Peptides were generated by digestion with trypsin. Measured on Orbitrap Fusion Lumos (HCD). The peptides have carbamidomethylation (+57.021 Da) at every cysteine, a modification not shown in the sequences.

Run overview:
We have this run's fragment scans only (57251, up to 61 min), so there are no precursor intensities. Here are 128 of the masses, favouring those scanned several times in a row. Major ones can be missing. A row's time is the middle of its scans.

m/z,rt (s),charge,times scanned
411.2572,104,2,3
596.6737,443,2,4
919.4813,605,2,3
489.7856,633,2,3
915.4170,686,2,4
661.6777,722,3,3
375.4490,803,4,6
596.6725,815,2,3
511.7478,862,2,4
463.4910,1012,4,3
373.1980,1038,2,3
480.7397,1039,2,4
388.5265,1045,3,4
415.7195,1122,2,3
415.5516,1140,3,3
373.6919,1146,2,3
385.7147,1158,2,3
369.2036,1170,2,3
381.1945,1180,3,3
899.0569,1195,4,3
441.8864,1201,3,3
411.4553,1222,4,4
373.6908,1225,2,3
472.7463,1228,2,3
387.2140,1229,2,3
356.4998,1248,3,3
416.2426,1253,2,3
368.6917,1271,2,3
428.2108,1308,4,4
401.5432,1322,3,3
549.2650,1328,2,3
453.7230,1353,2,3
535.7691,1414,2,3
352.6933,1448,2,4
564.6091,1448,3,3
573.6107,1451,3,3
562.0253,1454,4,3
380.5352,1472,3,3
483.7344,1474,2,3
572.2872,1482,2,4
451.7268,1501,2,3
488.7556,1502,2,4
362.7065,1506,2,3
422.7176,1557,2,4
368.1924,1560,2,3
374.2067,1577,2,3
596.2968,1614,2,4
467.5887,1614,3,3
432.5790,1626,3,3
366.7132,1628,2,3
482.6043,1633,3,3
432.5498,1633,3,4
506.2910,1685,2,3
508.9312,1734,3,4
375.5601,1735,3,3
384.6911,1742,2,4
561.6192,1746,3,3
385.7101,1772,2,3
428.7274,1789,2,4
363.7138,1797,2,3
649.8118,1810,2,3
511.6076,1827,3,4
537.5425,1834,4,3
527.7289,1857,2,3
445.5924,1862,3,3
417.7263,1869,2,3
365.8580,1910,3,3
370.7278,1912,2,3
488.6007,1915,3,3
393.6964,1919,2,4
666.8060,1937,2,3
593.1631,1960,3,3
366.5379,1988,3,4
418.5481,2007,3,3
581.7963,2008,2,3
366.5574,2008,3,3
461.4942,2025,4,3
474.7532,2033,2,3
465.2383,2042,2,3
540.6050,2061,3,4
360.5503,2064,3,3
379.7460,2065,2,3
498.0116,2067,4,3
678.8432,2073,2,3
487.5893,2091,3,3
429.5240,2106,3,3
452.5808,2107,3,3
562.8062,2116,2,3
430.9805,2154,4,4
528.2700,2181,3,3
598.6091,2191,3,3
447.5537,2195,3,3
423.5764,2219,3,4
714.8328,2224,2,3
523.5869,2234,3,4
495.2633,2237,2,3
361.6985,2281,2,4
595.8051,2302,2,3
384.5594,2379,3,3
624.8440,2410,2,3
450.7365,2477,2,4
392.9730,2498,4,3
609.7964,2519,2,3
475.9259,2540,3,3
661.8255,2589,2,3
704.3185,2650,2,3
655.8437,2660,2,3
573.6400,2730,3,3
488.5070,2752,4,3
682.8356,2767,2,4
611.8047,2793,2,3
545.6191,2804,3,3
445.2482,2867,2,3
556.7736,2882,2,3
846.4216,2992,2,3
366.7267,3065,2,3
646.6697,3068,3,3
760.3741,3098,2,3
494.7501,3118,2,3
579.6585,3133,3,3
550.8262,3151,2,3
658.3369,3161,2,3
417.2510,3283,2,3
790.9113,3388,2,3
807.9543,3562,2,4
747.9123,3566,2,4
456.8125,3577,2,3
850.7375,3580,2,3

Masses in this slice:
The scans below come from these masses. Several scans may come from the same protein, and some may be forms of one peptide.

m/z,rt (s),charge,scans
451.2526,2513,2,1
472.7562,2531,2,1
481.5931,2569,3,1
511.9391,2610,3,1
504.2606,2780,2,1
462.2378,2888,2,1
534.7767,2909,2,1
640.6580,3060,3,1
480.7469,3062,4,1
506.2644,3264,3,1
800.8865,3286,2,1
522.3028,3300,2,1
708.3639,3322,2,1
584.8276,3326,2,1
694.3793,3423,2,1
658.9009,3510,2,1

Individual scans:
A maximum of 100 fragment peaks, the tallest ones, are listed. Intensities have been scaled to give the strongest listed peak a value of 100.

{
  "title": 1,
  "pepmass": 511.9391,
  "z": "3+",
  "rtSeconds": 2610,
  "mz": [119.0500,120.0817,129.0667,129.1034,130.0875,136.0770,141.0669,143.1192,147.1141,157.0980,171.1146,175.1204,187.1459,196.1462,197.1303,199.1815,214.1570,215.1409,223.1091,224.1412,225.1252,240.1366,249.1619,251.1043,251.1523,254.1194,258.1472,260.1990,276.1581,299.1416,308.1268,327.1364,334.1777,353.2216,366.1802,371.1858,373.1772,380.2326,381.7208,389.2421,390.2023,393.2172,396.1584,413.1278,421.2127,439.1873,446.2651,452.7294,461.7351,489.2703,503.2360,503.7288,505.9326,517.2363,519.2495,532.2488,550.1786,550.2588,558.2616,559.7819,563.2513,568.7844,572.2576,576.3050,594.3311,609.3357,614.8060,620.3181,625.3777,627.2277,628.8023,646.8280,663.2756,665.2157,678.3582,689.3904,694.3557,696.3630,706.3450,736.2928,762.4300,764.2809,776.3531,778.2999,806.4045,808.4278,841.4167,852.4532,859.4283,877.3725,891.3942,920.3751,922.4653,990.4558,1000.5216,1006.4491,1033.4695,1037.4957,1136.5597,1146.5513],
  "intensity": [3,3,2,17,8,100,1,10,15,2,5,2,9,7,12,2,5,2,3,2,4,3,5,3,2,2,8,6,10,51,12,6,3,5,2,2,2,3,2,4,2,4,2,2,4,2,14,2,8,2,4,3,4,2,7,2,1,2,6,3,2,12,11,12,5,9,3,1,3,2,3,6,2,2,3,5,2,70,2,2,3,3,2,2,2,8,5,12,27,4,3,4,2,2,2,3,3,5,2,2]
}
Leading candidate: QLGVVDCHDHLIK (prob. 99%)
Matched peaks: 129.1034 (y1-H2O) | 130.0875 (y1-NH3) | 147.1141 (y1) | 187.1459 (y3²⁺) | 214.1570 (a2) | 224.1412 (b2-H2O) | 225.1252 (b2-NH3) | 260.1990 (y2) | 366.1802 (int DHL) | 380.2326 (b4-H2O) | 381.7208 (y6²⁺) | 413.1278 (int DCH) | 452.7294 (y7-H2O²⁺) | 461.7351 (y7²⁺) | 503.7288 (b9-H2O²⁺) | 505.9326 (p-H2O³⁺) | 519.2495 (y8²⁺) | 559.7819 (y9-H2O²⁺) | 568.7844 (y9²⁺) | 572.2576 (b10-H2O²⁺) | 594.3311 (b6-H2O) | 625.3777 (y5) | 628.8023 (b11-H2O²⁺) | 646.8280 (y11²⁺) | 694.3557 (b12²⁺) | 762.4300 (y6) | 922.4653 (y7) | 1006.4491 (b9-H2O) | 1037.4957 (y8) | 1136.5597 (y9)

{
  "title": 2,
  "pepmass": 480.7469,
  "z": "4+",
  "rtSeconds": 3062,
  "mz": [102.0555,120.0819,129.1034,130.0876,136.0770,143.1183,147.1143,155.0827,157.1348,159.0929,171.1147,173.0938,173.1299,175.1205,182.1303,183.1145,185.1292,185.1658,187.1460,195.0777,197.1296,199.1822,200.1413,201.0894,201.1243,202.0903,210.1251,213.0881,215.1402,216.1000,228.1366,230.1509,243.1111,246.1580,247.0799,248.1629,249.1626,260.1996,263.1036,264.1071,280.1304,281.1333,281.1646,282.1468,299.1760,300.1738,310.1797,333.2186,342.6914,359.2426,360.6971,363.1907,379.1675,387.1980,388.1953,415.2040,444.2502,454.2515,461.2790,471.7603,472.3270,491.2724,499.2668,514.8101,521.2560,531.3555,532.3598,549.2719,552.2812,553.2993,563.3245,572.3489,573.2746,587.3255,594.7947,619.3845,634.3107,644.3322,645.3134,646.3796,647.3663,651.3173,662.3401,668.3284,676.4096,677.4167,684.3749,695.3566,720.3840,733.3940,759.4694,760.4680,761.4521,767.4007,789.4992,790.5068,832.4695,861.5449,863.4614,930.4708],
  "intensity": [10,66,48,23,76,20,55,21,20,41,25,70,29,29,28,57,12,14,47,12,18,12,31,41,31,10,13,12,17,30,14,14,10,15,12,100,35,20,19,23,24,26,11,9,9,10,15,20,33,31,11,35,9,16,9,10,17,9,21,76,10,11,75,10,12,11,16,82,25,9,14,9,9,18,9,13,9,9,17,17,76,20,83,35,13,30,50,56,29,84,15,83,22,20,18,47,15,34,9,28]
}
Leading candidate: QRVDYISQYVDDKYK (prob. 90%)
Matched peaks: 129.1034 (y1-H2O) | 130.0876 (y1-NH3) | 136.0770 (immonium Y) | 147.1143 (y1) | 310.1797 (y2) | 499.2668 (b4) | 521.2560 (y8-NH3²⁺) | 553.2993 (y4) | 573.2746 (y9²⁺) | 644.3322 (b5-H2O) | 645.3134 (b5-NH3) | 651.3173 (y5-NH3) | 662.3401 (b5) | 668.3284 (y5) | 767.4007 (y6) | 930.4708 (y7)

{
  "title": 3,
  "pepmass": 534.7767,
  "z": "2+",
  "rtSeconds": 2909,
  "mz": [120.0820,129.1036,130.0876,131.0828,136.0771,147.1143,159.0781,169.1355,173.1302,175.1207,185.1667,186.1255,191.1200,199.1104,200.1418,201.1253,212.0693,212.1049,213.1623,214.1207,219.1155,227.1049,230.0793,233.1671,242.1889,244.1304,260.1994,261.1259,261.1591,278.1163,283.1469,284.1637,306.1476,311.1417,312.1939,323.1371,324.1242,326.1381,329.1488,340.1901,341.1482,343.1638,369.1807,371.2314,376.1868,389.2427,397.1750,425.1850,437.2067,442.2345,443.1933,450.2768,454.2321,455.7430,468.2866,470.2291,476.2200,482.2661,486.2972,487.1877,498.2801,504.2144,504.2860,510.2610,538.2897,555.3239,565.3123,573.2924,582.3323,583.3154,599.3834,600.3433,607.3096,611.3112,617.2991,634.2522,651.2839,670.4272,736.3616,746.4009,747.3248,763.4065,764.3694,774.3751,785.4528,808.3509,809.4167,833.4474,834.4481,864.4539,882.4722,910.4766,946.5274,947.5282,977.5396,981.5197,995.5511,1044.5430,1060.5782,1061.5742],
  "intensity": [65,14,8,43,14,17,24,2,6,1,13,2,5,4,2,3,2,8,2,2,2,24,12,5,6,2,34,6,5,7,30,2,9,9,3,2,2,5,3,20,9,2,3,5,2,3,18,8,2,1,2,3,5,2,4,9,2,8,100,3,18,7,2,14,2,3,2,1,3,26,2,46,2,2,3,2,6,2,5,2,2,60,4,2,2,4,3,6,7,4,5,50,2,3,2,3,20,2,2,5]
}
Leading candidate: SAFYNPEIK (prob. 99%)
Matched peaks: 120.0820 (immonium F) | 129.1036 (y1-H2O) | 130.0876 (y1-NH3) | 131.0828 (a2) | 136.0771 (immonium Y) | 147.1143 (y1) | 159.0781 (b2) | 191.1200 (int AF-CO) | 199.1104 (int PE-CO) | 212.1049 (int NP) | 219.1155 (int AF) | 227.1049 (int PE) | 242.1889 (y2-H2O) | 260.1994 (y2) | 278.1163 (int YN) | 283.1469 (int FY-CO) | 306.1476 (b3) | 311.1417 (int FY) | 323.1371 (int NPE-H2O) | 340.1901 (int PEI) | 341.1482 (int NPE) | 371.2314 (y3-H2O) | 389.2427 (y3) | 425.1850 (int FYN) | 454.2321 (int NPEI) | 455.7430 (y7²⁺) | 468.2866 (y4-H2O) | 486.2972 (y4) | 504.2144 (int YNPE) | 582.3323 (y5-H2O) | 583.3154 (y5-NH3) | 600.3433 (y5) | 763.4065 (y6) | 910.4766 (y7) | 981.5197 (y8)

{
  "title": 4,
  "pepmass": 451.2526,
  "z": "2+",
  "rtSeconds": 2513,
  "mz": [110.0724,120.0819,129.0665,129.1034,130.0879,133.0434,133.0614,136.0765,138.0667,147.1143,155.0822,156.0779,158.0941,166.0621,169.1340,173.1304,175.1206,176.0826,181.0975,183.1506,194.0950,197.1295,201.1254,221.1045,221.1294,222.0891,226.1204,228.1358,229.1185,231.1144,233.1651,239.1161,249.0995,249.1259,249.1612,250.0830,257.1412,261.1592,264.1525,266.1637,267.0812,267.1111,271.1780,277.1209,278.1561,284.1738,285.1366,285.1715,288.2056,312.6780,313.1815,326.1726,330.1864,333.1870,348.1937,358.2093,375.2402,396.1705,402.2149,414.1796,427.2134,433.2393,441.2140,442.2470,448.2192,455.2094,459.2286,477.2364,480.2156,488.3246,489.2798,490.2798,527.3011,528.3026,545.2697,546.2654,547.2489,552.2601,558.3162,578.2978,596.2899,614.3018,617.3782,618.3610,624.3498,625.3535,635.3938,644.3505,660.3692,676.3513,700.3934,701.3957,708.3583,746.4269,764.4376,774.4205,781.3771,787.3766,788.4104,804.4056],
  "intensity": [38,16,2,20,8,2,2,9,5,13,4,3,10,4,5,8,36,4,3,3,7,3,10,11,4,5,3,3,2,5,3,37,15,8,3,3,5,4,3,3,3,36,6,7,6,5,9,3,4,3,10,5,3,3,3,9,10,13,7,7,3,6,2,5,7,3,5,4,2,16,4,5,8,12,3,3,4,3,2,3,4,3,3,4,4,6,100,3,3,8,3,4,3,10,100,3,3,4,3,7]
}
Leading candidate: HEFISIR (prob. 99%)
Matched peaks: 110.0724 (immonium H) | 120.0819 (immonium F) | 158.0941 (y1-NH3) | 173.1304 (int IS-CO) | 175.1206 (y1) | 201.1254 (int IS) | 239.1161 (a2) | 249.0995 (b2-H2O) | 249.1259 (int EF-CO) | 267.1111 (b2) | 271.1780 (y2-NH3) | 277.1209 (int EF) | 288.2056 (y2) | 330.1864 (int FIS-H2O) | 348.1937 (int FIS) | 358.2093 (y3-NH3) | 375.2402 (y3) | 396.1705 (b3-H2O) | 414.1796 (b3) | 442.2470 (p-H2O²⁺) | 477.2364 (int EFIS) | 488.3246 (y4) | 596.2899 (b5-H2O) | 614.3018 (b5) | 617.3782 (y5-H2O) | 618.3610 (y5-NH3) | 635.3938 (y5) | 746.4269 (y6-H2O) | 764.4376 (y6)

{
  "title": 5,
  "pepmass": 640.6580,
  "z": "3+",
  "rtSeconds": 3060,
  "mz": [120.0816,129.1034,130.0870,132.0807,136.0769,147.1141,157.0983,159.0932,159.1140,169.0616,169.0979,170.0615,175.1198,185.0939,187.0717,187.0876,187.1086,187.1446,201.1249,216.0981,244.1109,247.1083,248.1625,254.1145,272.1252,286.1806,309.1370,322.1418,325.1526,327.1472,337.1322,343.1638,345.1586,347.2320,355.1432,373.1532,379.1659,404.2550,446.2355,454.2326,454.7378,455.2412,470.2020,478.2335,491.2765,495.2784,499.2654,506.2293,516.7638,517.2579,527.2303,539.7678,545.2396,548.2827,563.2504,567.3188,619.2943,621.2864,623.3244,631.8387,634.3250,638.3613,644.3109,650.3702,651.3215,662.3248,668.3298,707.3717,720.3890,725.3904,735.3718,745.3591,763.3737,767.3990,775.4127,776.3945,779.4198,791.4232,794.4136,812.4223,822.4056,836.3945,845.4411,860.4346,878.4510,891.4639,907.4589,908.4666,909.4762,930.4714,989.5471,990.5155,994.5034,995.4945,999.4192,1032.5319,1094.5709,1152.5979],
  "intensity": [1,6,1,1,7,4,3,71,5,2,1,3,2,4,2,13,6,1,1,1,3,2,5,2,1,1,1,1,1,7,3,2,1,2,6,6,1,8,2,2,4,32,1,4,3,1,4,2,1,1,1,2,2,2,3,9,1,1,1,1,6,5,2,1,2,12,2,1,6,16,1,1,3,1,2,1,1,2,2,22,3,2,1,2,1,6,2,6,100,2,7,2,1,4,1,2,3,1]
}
Same neutral mass as scan 2, at another charge and at about the same time. Shared peaks include scan 2's b4, b5, y1, y5, y6 and y7.
Leading candidate: QRVDYISQYVDDKYK (prob. 90%)
Matched peaks: 129.1034 (y1-H2O) | 130.0870 (y1-NH3) | 136.0769 (immonium Y) | 147.1141 (y1) | 499.2654 (b4) | 644.3109 (b5-H2O) | 662.3248 (b5) | 668.3298 (y5) | 767.3990 (y6) | 775.4127 (b6) | 930.4714 (y7) | 990.5155 (b8)
Another precursor seems to contribute: EGWPSSAYGVTK (2+, m/z 641.31): 187.0717 (b2) | 248.1625 (y2) | 347.2320 (y3) | 373.1532 (b3) | 404.2550 (y4) | 567.3188 (y5) | 725.3904 (y7) | 812.4223 (y8) | 909.4762 (y9)

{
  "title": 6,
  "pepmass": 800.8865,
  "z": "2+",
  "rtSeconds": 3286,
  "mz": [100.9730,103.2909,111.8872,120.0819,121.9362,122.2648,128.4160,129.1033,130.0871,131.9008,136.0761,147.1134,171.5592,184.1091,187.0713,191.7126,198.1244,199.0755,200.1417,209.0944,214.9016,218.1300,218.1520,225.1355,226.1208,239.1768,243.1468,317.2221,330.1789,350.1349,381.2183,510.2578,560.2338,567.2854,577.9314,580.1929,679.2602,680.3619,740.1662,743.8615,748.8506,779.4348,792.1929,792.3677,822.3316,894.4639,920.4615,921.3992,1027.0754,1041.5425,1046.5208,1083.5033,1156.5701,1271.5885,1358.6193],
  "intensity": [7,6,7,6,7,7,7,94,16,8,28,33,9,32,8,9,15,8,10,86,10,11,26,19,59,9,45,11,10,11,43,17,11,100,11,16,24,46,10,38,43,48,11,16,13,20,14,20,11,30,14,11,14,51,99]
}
Leading candidate: NKSDDFDVIGEYAK (prob. 99%)
Matched peaks: 120.0819 (immonium F) | 129.1033 (y1-H2O) | 130.0871 (y1-NH3) | 136.0761 (immonium Y) | 147.1134 (y1) | 187.0713 (int GE) | 200.1417 (y2-H2O) | 218.1520 (y2) | 225.1355 (b2-H2O) | 226.1208 (b2-NH3) | 243.1468 (b2) | 330.1789 (b3) | 350.1349 (int GEY) | 381.2183 (y3) | 510.2578 (y4) | 560.2338 (b5) | 567.2854 (y5) | 680.3619 (y6) | 743.8615 (y13²⁺) | 779.4348 (y7) | 792.3677 (p-NH3²⁺) | 822.3316 (b7) | 894.4639 (y8) | 921.3992 (b8) | 1041.5425 (y9) | 1156.5701 (y10) | 1271.5885 (y11) | 1358.6193 (y12)

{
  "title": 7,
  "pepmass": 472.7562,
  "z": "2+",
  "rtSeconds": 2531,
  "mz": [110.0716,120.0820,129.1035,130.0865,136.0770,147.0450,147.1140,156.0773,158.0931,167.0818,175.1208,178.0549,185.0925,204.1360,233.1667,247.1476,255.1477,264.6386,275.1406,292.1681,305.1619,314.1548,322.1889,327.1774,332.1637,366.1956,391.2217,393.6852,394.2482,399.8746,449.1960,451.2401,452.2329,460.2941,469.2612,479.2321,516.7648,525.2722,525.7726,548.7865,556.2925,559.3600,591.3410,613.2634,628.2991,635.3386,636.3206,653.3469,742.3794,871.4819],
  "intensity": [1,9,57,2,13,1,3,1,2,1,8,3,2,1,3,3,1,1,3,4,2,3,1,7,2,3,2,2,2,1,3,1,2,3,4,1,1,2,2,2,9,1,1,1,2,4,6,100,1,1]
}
Leading candidate: YKPSFFR (prob. 99%)
Matched peaks: 120.0820 (immonium F) | 136.0770 (immonium Y) | 158.0931 (y1-NH3) | 167.0818 (int PS-H2O) | 175.1208 (y1) | 185.0925 (int PS) | 275.1406 (b2-NH3) | 292.1681 (b2) | 305.1619 (y2-NH3) | 314.1548 (int PSF-H2O) | 322.1889 (y2) | 327.1774 (y5²⁺) | 332.1637 (int PSF) | 391.2217 (y6²⁺) | 452.2329 (y3-NH3) | 469.2612 (y3) | 479.2321 (int PSFF) | 556.2925 (y4) | 635.3386 (y5-H2O) | 636.3206 (y5-NH3) | 653.3469 (y5)

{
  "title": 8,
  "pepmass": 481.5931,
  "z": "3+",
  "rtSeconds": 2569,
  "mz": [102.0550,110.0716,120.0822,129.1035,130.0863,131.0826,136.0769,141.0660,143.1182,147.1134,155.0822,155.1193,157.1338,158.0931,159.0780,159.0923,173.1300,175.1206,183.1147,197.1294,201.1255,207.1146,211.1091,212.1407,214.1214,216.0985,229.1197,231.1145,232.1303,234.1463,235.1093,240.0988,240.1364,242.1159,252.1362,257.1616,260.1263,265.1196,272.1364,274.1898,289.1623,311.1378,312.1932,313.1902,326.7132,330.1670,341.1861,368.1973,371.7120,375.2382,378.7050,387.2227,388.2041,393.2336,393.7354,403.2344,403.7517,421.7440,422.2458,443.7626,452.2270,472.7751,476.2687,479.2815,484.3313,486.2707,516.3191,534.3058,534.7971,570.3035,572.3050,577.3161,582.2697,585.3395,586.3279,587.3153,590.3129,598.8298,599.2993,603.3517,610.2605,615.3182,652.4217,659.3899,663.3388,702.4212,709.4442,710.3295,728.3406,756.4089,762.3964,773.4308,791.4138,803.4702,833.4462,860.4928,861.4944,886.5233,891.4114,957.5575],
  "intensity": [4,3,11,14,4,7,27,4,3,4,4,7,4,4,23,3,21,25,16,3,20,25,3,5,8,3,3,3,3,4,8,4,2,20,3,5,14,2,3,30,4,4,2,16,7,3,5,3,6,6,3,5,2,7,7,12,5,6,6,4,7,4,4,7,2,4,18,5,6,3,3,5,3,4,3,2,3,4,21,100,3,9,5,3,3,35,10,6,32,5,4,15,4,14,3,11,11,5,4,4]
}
Leading candidate: EVEQAINNELKR (prob. 90%)
Matched peaks: 102.0550 (a1) | 158.0931 (y1-NH3) | 175.1206 (y1) | 201.1255 (a2) | 211.1091 (b2-H2O) | 229.1197 (b2) | 330.1670 (a3) | 378.7050 (y6-NH3²⁺) | 387.2227 (y6²⁺) | 443.7626 (y7²⁺) | 479.2815 (y8²⁺) | 534.3058 (y9-H2O²⁺) | 534.7971 (y9-NH3²⁺) | 598.8298 (y10-H2O²⁺) | 659.3899 (y5) | 756.4089 (y6-NH3) | 773.4308 (y6) | 886.5233 (y7) | 957.5575 (y8)
Another precursor seems to contribute: TGTVSLEVR (2+, m/z 481.27): 159.0780 (b2) | 260.1263 (b3) | 274.1898 (y2) | 403.2344 (y3) | 516.3191 (y4) | 603.3517 (y5) | 702.4212 (y6) | 803.4702 (y7) | 860.4928 (y8)

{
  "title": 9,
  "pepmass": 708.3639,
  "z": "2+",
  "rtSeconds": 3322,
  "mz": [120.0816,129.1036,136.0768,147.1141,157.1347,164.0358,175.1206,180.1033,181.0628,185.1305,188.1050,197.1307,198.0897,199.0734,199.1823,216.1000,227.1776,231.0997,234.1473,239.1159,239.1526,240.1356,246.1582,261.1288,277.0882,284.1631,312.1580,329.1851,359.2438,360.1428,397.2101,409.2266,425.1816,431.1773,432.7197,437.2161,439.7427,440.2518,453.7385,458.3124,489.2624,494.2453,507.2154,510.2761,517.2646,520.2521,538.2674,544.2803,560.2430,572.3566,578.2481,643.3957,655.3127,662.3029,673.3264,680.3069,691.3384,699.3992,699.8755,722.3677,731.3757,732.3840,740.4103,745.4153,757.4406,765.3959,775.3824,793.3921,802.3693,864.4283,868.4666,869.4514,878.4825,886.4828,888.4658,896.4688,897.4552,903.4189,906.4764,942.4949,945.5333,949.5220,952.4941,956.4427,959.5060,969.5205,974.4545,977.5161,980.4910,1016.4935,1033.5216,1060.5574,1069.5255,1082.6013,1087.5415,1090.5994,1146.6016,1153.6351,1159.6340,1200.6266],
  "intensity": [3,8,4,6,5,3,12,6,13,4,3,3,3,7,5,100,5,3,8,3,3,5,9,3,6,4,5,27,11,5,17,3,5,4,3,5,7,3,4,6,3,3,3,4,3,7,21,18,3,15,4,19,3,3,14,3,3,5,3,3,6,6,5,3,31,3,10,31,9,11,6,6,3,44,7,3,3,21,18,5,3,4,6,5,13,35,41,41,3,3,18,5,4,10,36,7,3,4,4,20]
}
Leading candidate: SQILATEEFYSK (prob. 99%)
Matched peaks: 120.0816 (immonium F) | 129.1036 (y1-H2O) | 136.0768 (immonium Y) | 147.1141 (y1) | 188.1050 (a2) | 198.0897 (b2-H2O) | 199.0734 (b2-NH3) | 216.1000 (b2) | 234.1473 (y2) | 312.1580 (b3-NH3) | 329.1851 (b3) | 360.1428 (int TEE) | 397.2101 (y3) | 507.2154 (int TEEF) | 544.2803 (y4) | 655.3127 (y5-H2O) | 673.3264 (y5) | 802.3693 (y6) | 903.4189 (y7) | 956.4427 (y8-H2O) | 974.4545 (y8) | 1069.5255 (y9-H2O) | 1087.5415 (y9) | 1200.6266 (y10)

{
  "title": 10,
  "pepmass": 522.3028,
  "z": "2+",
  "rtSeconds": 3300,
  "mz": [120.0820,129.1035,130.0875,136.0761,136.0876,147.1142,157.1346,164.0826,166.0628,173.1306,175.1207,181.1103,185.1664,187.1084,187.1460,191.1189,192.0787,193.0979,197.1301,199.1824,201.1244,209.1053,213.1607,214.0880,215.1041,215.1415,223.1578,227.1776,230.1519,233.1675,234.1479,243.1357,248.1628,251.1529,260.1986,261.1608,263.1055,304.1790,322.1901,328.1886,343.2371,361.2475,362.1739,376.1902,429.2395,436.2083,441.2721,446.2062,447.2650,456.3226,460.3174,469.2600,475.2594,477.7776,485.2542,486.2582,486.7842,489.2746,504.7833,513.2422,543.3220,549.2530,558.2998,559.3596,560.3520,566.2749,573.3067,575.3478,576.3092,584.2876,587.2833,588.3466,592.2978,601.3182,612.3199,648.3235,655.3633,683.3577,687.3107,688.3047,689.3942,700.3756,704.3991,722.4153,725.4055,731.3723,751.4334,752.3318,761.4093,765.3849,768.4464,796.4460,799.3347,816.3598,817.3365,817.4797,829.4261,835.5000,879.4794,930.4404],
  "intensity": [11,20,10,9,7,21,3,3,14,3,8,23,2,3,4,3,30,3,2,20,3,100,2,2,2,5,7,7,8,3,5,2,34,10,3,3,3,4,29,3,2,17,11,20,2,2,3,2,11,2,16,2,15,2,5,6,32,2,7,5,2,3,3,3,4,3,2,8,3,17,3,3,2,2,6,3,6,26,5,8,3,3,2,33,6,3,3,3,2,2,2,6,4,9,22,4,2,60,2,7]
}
Leading candidate: AHLFDVLTK (prob. 99%)
Matched peaks: 120.0820 (immonium F) | 129.1035 (y1-H2O) | 130.0875 (y1-NH3) | 147.1142 (y1) | 181.1103 (a2) | 185.1664 (int VL-CO) | 187.1084 (int DV-CO) | 187.1460 (int LT-CO) | 197.1301 (int LT-H2O) | 209.1053 (b2) | 213.1607 (int VL) | 215.1041 (int DV) | 215.1415 (int LT) | 223.1578 (int HL-CO) | 230.1519 (y2-H2O) | 233.1675 (int LF-CO) | 248.1628 (y2) | 251.1529 (int HL) | 261.1608 (int LF) | 263.1055 (int FD) | 304.1790 (b3-H2O) | 322.1901 (b3) | 328.1886 (int DVL) | 343.2371 (y3-H2O) | 361.2475 (y3) | 362.1739 (int FDV) | 376.1902 (int LFD) | 429.2395 (int DVLT) | 460.3174 (y4) | 469.2600 (b4) | 475.2594 (int LFDV) | 477.7776 (y8-H2O²⁺) | 486.7842 (y8²⁺) | 566.2749 (b5-H2O) | 575.3478 (y5) | 584.2876 (b5) | 655.3633 (a6) | 683.3577 (b6) | 704.3991 (y6-H2O) | 722.4153 (y6) | 768.4464 (a7) | 796.4460 (b7) | 835.5000 (y7) | 879.4794 (b8-H2O)

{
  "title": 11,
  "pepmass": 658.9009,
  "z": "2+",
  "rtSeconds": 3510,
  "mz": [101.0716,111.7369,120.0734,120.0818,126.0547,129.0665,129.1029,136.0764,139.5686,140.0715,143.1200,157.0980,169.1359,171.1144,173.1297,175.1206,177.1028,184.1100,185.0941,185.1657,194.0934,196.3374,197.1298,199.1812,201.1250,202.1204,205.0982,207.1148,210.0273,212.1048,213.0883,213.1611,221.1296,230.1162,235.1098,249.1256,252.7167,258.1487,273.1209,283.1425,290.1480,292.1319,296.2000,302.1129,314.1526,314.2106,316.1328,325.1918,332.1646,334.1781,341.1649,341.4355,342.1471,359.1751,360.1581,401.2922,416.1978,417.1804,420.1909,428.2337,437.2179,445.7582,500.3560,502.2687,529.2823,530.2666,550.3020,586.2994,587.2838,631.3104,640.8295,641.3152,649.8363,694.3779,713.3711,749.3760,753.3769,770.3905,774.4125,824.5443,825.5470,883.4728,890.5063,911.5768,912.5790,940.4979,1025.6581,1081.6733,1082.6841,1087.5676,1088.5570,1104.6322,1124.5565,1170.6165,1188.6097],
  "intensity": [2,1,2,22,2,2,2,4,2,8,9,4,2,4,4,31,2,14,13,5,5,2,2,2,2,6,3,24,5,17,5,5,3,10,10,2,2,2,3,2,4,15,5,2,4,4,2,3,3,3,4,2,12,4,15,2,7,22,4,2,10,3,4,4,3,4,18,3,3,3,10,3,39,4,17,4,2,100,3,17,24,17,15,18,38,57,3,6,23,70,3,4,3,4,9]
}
Leading candidate: SFGISPNLVLLR at M+1 (prob. 60%)
Matched peaks: 120.0818 (immonium F) | 175.1206 (y1) | 207.1148 (a2) | 235.1098 (b2) | 292.1319 (b3) | 401.2922 (y3) | 500.3560 (y4) | 824.5443 (y7) | 825.5470 (y7 M+1) | 911.5768 (y8) | 912.5790 (y8 M+1) | 1081.6733 (y10) | 1082.6841 (y10 M+1)

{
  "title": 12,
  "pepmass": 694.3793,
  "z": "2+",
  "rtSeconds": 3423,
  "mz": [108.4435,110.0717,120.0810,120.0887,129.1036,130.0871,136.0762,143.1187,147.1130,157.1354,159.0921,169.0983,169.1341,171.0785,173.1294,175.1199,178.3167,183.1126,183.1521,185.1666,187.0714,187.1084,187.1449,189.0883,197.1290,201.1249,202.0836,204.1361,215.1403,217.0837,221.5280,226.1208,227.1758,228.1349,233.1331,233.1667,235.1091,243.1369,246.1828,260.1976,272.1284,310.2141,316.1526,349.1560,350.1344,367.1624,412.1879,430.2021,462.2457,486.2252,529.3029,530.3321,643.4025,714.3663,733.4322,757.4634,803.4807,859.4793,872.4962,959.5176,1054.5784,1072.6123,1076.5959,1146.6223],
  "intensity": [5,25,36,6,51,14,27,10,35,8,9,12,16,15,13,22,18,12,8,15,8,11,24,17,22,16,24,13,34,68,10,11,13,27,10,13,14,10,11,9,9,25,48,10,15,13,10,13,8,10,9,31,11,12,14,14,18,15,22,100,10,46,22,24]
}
Leading candidate: TDVLSDNLGNLVK (prob. 99%)
Matched peaks: 129.1036 (y1-H2O) | 130.0871 (y1-NH3) | 147.1130 (y1) | 189.0883 (a2) | 217.0837 (b2) | 246.1828 (y2) | 316.1526 (b3) | 530.3321 (y5) | 757.4634 (y7) | 872.4962 (y8) | 959.5176 (y9) | 1054.5784 (y10-H2O) | 1072.6123 (y10)

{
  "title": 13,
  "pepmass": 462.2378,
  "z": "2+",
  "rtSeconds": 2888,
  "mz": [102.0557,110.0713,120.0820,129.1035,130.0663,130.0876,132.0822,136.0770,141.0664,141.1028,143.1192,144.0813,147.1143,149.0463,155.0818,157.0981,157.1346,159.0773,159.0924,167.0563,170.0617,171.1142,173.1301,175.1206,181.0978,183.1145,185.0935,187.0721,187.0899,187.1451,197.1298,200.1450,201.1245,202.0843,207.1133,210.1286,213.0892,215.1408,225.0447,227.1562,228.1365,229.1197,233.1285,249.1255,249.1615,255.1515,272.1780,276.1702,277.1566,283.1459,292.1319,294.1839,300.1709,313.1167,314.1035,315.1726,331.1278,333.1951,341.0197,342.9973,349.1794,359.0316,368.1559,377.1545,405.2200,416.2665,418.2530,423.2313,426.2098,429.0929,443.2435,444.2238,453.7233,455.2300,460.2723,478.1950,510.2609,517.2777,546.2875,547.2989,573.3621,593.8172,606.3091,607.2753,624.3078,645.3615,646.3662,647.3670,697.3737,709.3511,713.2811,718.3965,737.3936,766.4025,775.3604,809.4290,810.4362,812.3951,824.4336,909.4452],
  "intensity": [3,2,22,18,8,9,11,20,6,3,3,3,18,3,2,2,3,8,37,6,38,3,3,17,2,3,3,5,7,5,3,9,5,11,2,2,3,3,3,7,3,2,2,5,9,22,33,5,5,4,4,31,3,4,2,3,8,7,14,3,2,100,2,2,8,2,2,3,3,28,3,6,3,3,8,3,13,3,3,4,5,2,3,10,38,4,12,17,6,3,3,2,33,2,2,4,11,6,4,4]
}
Leading candidate: WINSEFK (prob. 99%)
Matched peaks: 102.0557 (immonium E) | 120.0820 (immonium F) | 129.1035 (y1-H2O) | 130.0876 (y1-NH3) | 147.1143 (y1) | 159.0924 (immonium W) | 272.1780 (a2) | 277.1566 (y2-NH3) | 294.1839 (y2) | 300.1709 (b2) | 313.1167 (int NSE-H2O) | 331.1278 (int NSE) | 405.2200 (y3-H2O) | 423.2313 (y3) | 453.7233 (p-NH3²⁺) | 478.1950 (int NSEF) | 510.2609 (y4) | 607.2753 (y5-NH3) | 624.3078 (y5) | 737.3936 (y6)

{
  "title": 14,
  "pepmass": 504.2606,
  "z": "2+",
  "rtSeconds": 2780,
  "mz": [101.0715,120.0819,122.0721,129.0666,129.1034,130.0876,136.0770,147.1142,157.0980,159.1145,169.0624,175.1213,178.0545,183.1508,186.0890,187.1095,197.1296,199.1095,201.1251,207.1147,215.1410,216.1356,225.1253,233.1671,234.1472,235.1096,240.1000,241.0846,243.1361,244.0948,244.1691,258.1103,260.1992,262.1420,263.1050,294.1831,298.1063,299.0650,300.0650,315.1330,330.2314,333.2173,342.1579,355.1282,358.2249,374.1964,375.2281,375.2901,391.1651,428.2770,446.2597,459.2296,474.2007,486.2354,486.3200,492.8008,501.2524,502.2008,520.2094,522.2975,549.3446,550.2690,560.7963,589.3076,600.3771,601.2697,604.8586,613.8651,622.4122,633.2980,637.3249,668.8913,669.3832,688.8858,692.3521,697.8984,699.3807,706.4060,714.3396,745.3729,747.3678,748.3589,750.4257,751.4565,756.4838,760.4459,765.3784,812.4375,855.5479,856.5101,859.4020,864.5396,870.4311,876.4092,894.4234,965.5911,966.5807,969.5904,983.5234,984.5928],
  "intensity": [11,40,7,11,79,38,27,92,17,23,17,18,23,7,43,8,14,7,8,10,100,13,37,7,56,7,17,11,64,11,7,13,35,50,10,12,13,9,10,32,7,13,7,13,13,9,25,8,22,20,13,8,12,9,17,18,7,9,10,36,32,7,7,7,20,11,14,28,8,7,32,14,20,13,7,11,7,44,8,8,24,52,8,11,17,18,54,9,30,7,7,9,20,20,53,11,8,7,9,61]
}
Leading candidate: LEQDFIDK (prob. 99%)
Matched peaks: 101.0715 (immonium Q) | 120.0819 (immonium F) | 129.1034 (y1-H2O) | 130.0876 (y1-NH3) | 147.1142 (y1) | 215.1410 (a2) | 225.1253 (b2-H2O) | 243.1361 (b2) | 262.1420 (y2) | 375.2281 (y3) | 391.1651 (int QDF) | 520.2094 (int EQDF) | 522.2975 (y4) | 633.2980 (b5) | 637.3249 (y5) | 747.3678 (y6-H2O) | 748.3589 (y6-NH3) | 765.3784 (y6) | 876.4092 (y7-H2O) | 894.4234 (y7)
Another precursor seems to contribute: VGQEIEVRPGIVSK (3+, m/z 504.30): 157.0980 (b2) | 234.1472 (y2) | 333.2173 (y3) | 600.3771 (y6) | 756.4838 (y7) | 855.5479 (y8) | 984.5928 (y9)

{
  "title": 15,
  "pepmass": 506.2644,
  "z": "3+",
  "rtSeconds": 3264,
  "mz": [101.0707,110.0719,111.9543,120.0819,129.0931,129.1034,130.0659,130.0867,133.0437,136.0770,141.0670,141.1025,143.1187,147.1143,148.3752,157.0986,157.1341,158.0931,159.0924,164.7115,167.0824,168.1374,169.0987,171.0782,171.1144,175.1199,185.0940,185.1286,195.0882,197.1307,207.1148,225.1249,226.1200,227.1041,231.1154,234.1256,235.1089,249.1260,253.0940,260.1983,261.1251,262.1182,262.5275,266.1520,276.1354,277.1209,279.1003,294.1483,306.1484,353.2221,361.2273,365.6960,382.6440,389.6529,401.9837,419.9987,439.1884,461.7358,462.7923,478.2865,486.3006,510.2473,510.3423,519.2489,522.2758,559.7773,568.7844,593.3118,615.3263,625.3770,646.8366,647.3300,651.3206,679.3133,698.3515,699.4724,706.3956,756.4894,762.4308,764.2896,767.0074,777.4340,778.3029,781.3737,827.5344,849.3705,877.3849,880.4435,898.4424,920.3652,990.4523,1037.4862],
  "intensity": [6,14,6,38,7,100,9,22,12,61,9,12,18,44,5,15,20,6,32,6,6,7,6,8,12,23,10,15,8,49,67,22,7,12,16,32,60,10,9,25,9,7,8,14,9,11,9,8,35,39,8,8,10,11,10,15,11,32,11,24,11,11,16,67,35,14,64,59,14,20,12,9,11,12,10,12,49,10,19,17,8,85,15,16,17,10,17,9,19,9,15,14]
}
Against scan 1, the neutral mass is about 17.02 Da lighter. Shared peaks include scan 1's y2, y5, y6, y7²⁺, y8, y8²⁺, y9²⁺ and y11²⁺.
Leading candidate: [Gln->pyro-Glu]-QLGVVDCHDHLIK (prob. 99%)
Matched peaks: 101.0707 (immonium Q) | 110.0719 (immonium H) | 129.1034 (y1-H2O) | 130.0867 (y1-NH3) | 133.0437 (immonium C(cam)) | 147.1143 (y1) | 197.1307 (a2) | 207.1148 (b2-H2O) | 225.1249 (b2) | 260.1983 (y2) | 461.7358 (y7²⁺) | 510.2473 (y8-H2O²⁺) | 510.3423 (y4) | 519.2489 (y8²⁺) | 559.7773 (y9-H2O²⁺) | 568.7844 (y9²⁺) | 625.3770 (y5) | 646.8366 (y11²⁺) | 762.4308 (y6) | 1037.4862 (y8)

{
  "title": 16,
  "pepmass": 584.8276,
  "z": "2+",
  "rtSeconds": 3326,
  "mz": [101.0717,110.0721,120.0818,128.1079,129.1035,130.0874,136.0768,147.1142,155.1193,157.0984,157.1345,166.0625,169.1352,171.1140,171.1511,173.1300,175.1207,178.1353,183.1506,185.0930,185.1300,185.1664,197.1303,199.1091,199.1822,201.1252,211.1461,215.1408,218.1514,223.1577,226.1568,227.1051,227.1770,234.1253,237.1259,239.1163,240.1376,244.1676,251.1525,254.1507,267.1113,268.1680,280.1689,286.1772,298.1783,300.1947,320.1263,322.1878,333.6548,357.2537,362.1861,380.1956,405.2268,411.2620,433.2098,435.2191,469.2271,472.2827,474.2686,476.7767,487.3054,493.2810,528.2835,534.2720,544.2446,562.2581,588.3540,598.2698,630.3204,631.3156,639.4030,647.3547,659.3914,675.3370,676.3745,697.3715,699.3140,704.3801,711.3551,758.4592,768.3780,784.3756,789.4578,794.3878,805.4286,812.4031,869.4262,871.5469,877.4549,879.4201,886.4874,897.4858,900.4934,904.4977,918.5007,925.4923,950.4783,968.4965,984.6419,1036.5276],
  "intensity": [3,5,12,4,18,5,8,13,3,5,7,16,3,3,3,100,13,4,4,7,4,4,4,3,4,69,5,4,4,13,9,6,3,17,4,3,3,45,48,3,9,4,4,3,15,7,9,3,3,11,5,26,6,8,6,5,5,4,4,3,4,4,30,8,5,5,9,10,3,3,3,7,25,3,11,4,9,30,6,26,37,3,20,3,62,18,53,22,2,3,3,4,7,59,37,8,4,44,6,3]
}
Leading candidate: LHELGFDLPK (prob. 99%)
Matched peaks: 110.0721 (immonium H) | 120.0818 (immonium F) | 129.1035 (y1-H2O) | 130.0874 (y1-NH3) | 147.1142 (y1) | 223.1577 (a2) | 226.1568 (y2-H2O) | 244.1676 (y2) | 251.1525 (b2) | 320.1263 (int GFD) | 357.2537 (y3) | 362.1861 (b3-H2O) | 380.1956 (b3) | 433.2098 (int LGFD) | 472.2827 (y4) | 493.2810 (b4) | 528.2835 (y9²⁺) | 676.3745 (y6) | 697.3715 (b6) | 789.4578 (y7) | 794.3878 (b7-H2O) | 812.4031 (b7) | 897.4858 (a8) | 900.4934 (y8-H2O) | 918.5007 (y8) | 925.4923 (b8)

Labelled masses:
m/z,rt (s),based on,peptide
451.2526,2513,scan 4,HEFISIR
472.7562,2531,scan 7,YKPSFFR
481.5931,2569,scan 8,EVEQAINNELKR
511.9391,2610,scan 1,QLGVVDCHDHLIK
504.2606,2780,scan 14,LEQDFIDK
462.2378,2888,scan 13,WINSEFK
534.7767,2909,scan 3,SAFYNPEIK
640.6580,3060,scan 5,QRVDYISQYVDDKYK
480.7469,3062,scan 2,QRVDYISQYVDDKYK
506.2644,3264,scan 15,[Gln->pyro-Glu]-QLGVVDCHDHLIK
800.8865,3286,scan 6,NKSDDFDVIGEYAK
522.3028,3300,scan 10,AHLFDVLTK
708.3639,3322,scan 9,SQILATEEFYSK
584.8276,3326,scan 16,LHELGFDLPK
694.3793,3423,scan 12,TDVLSDNLGNLVK
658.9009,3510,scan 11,SFGISPNLVLLR at M+1 (uncertain)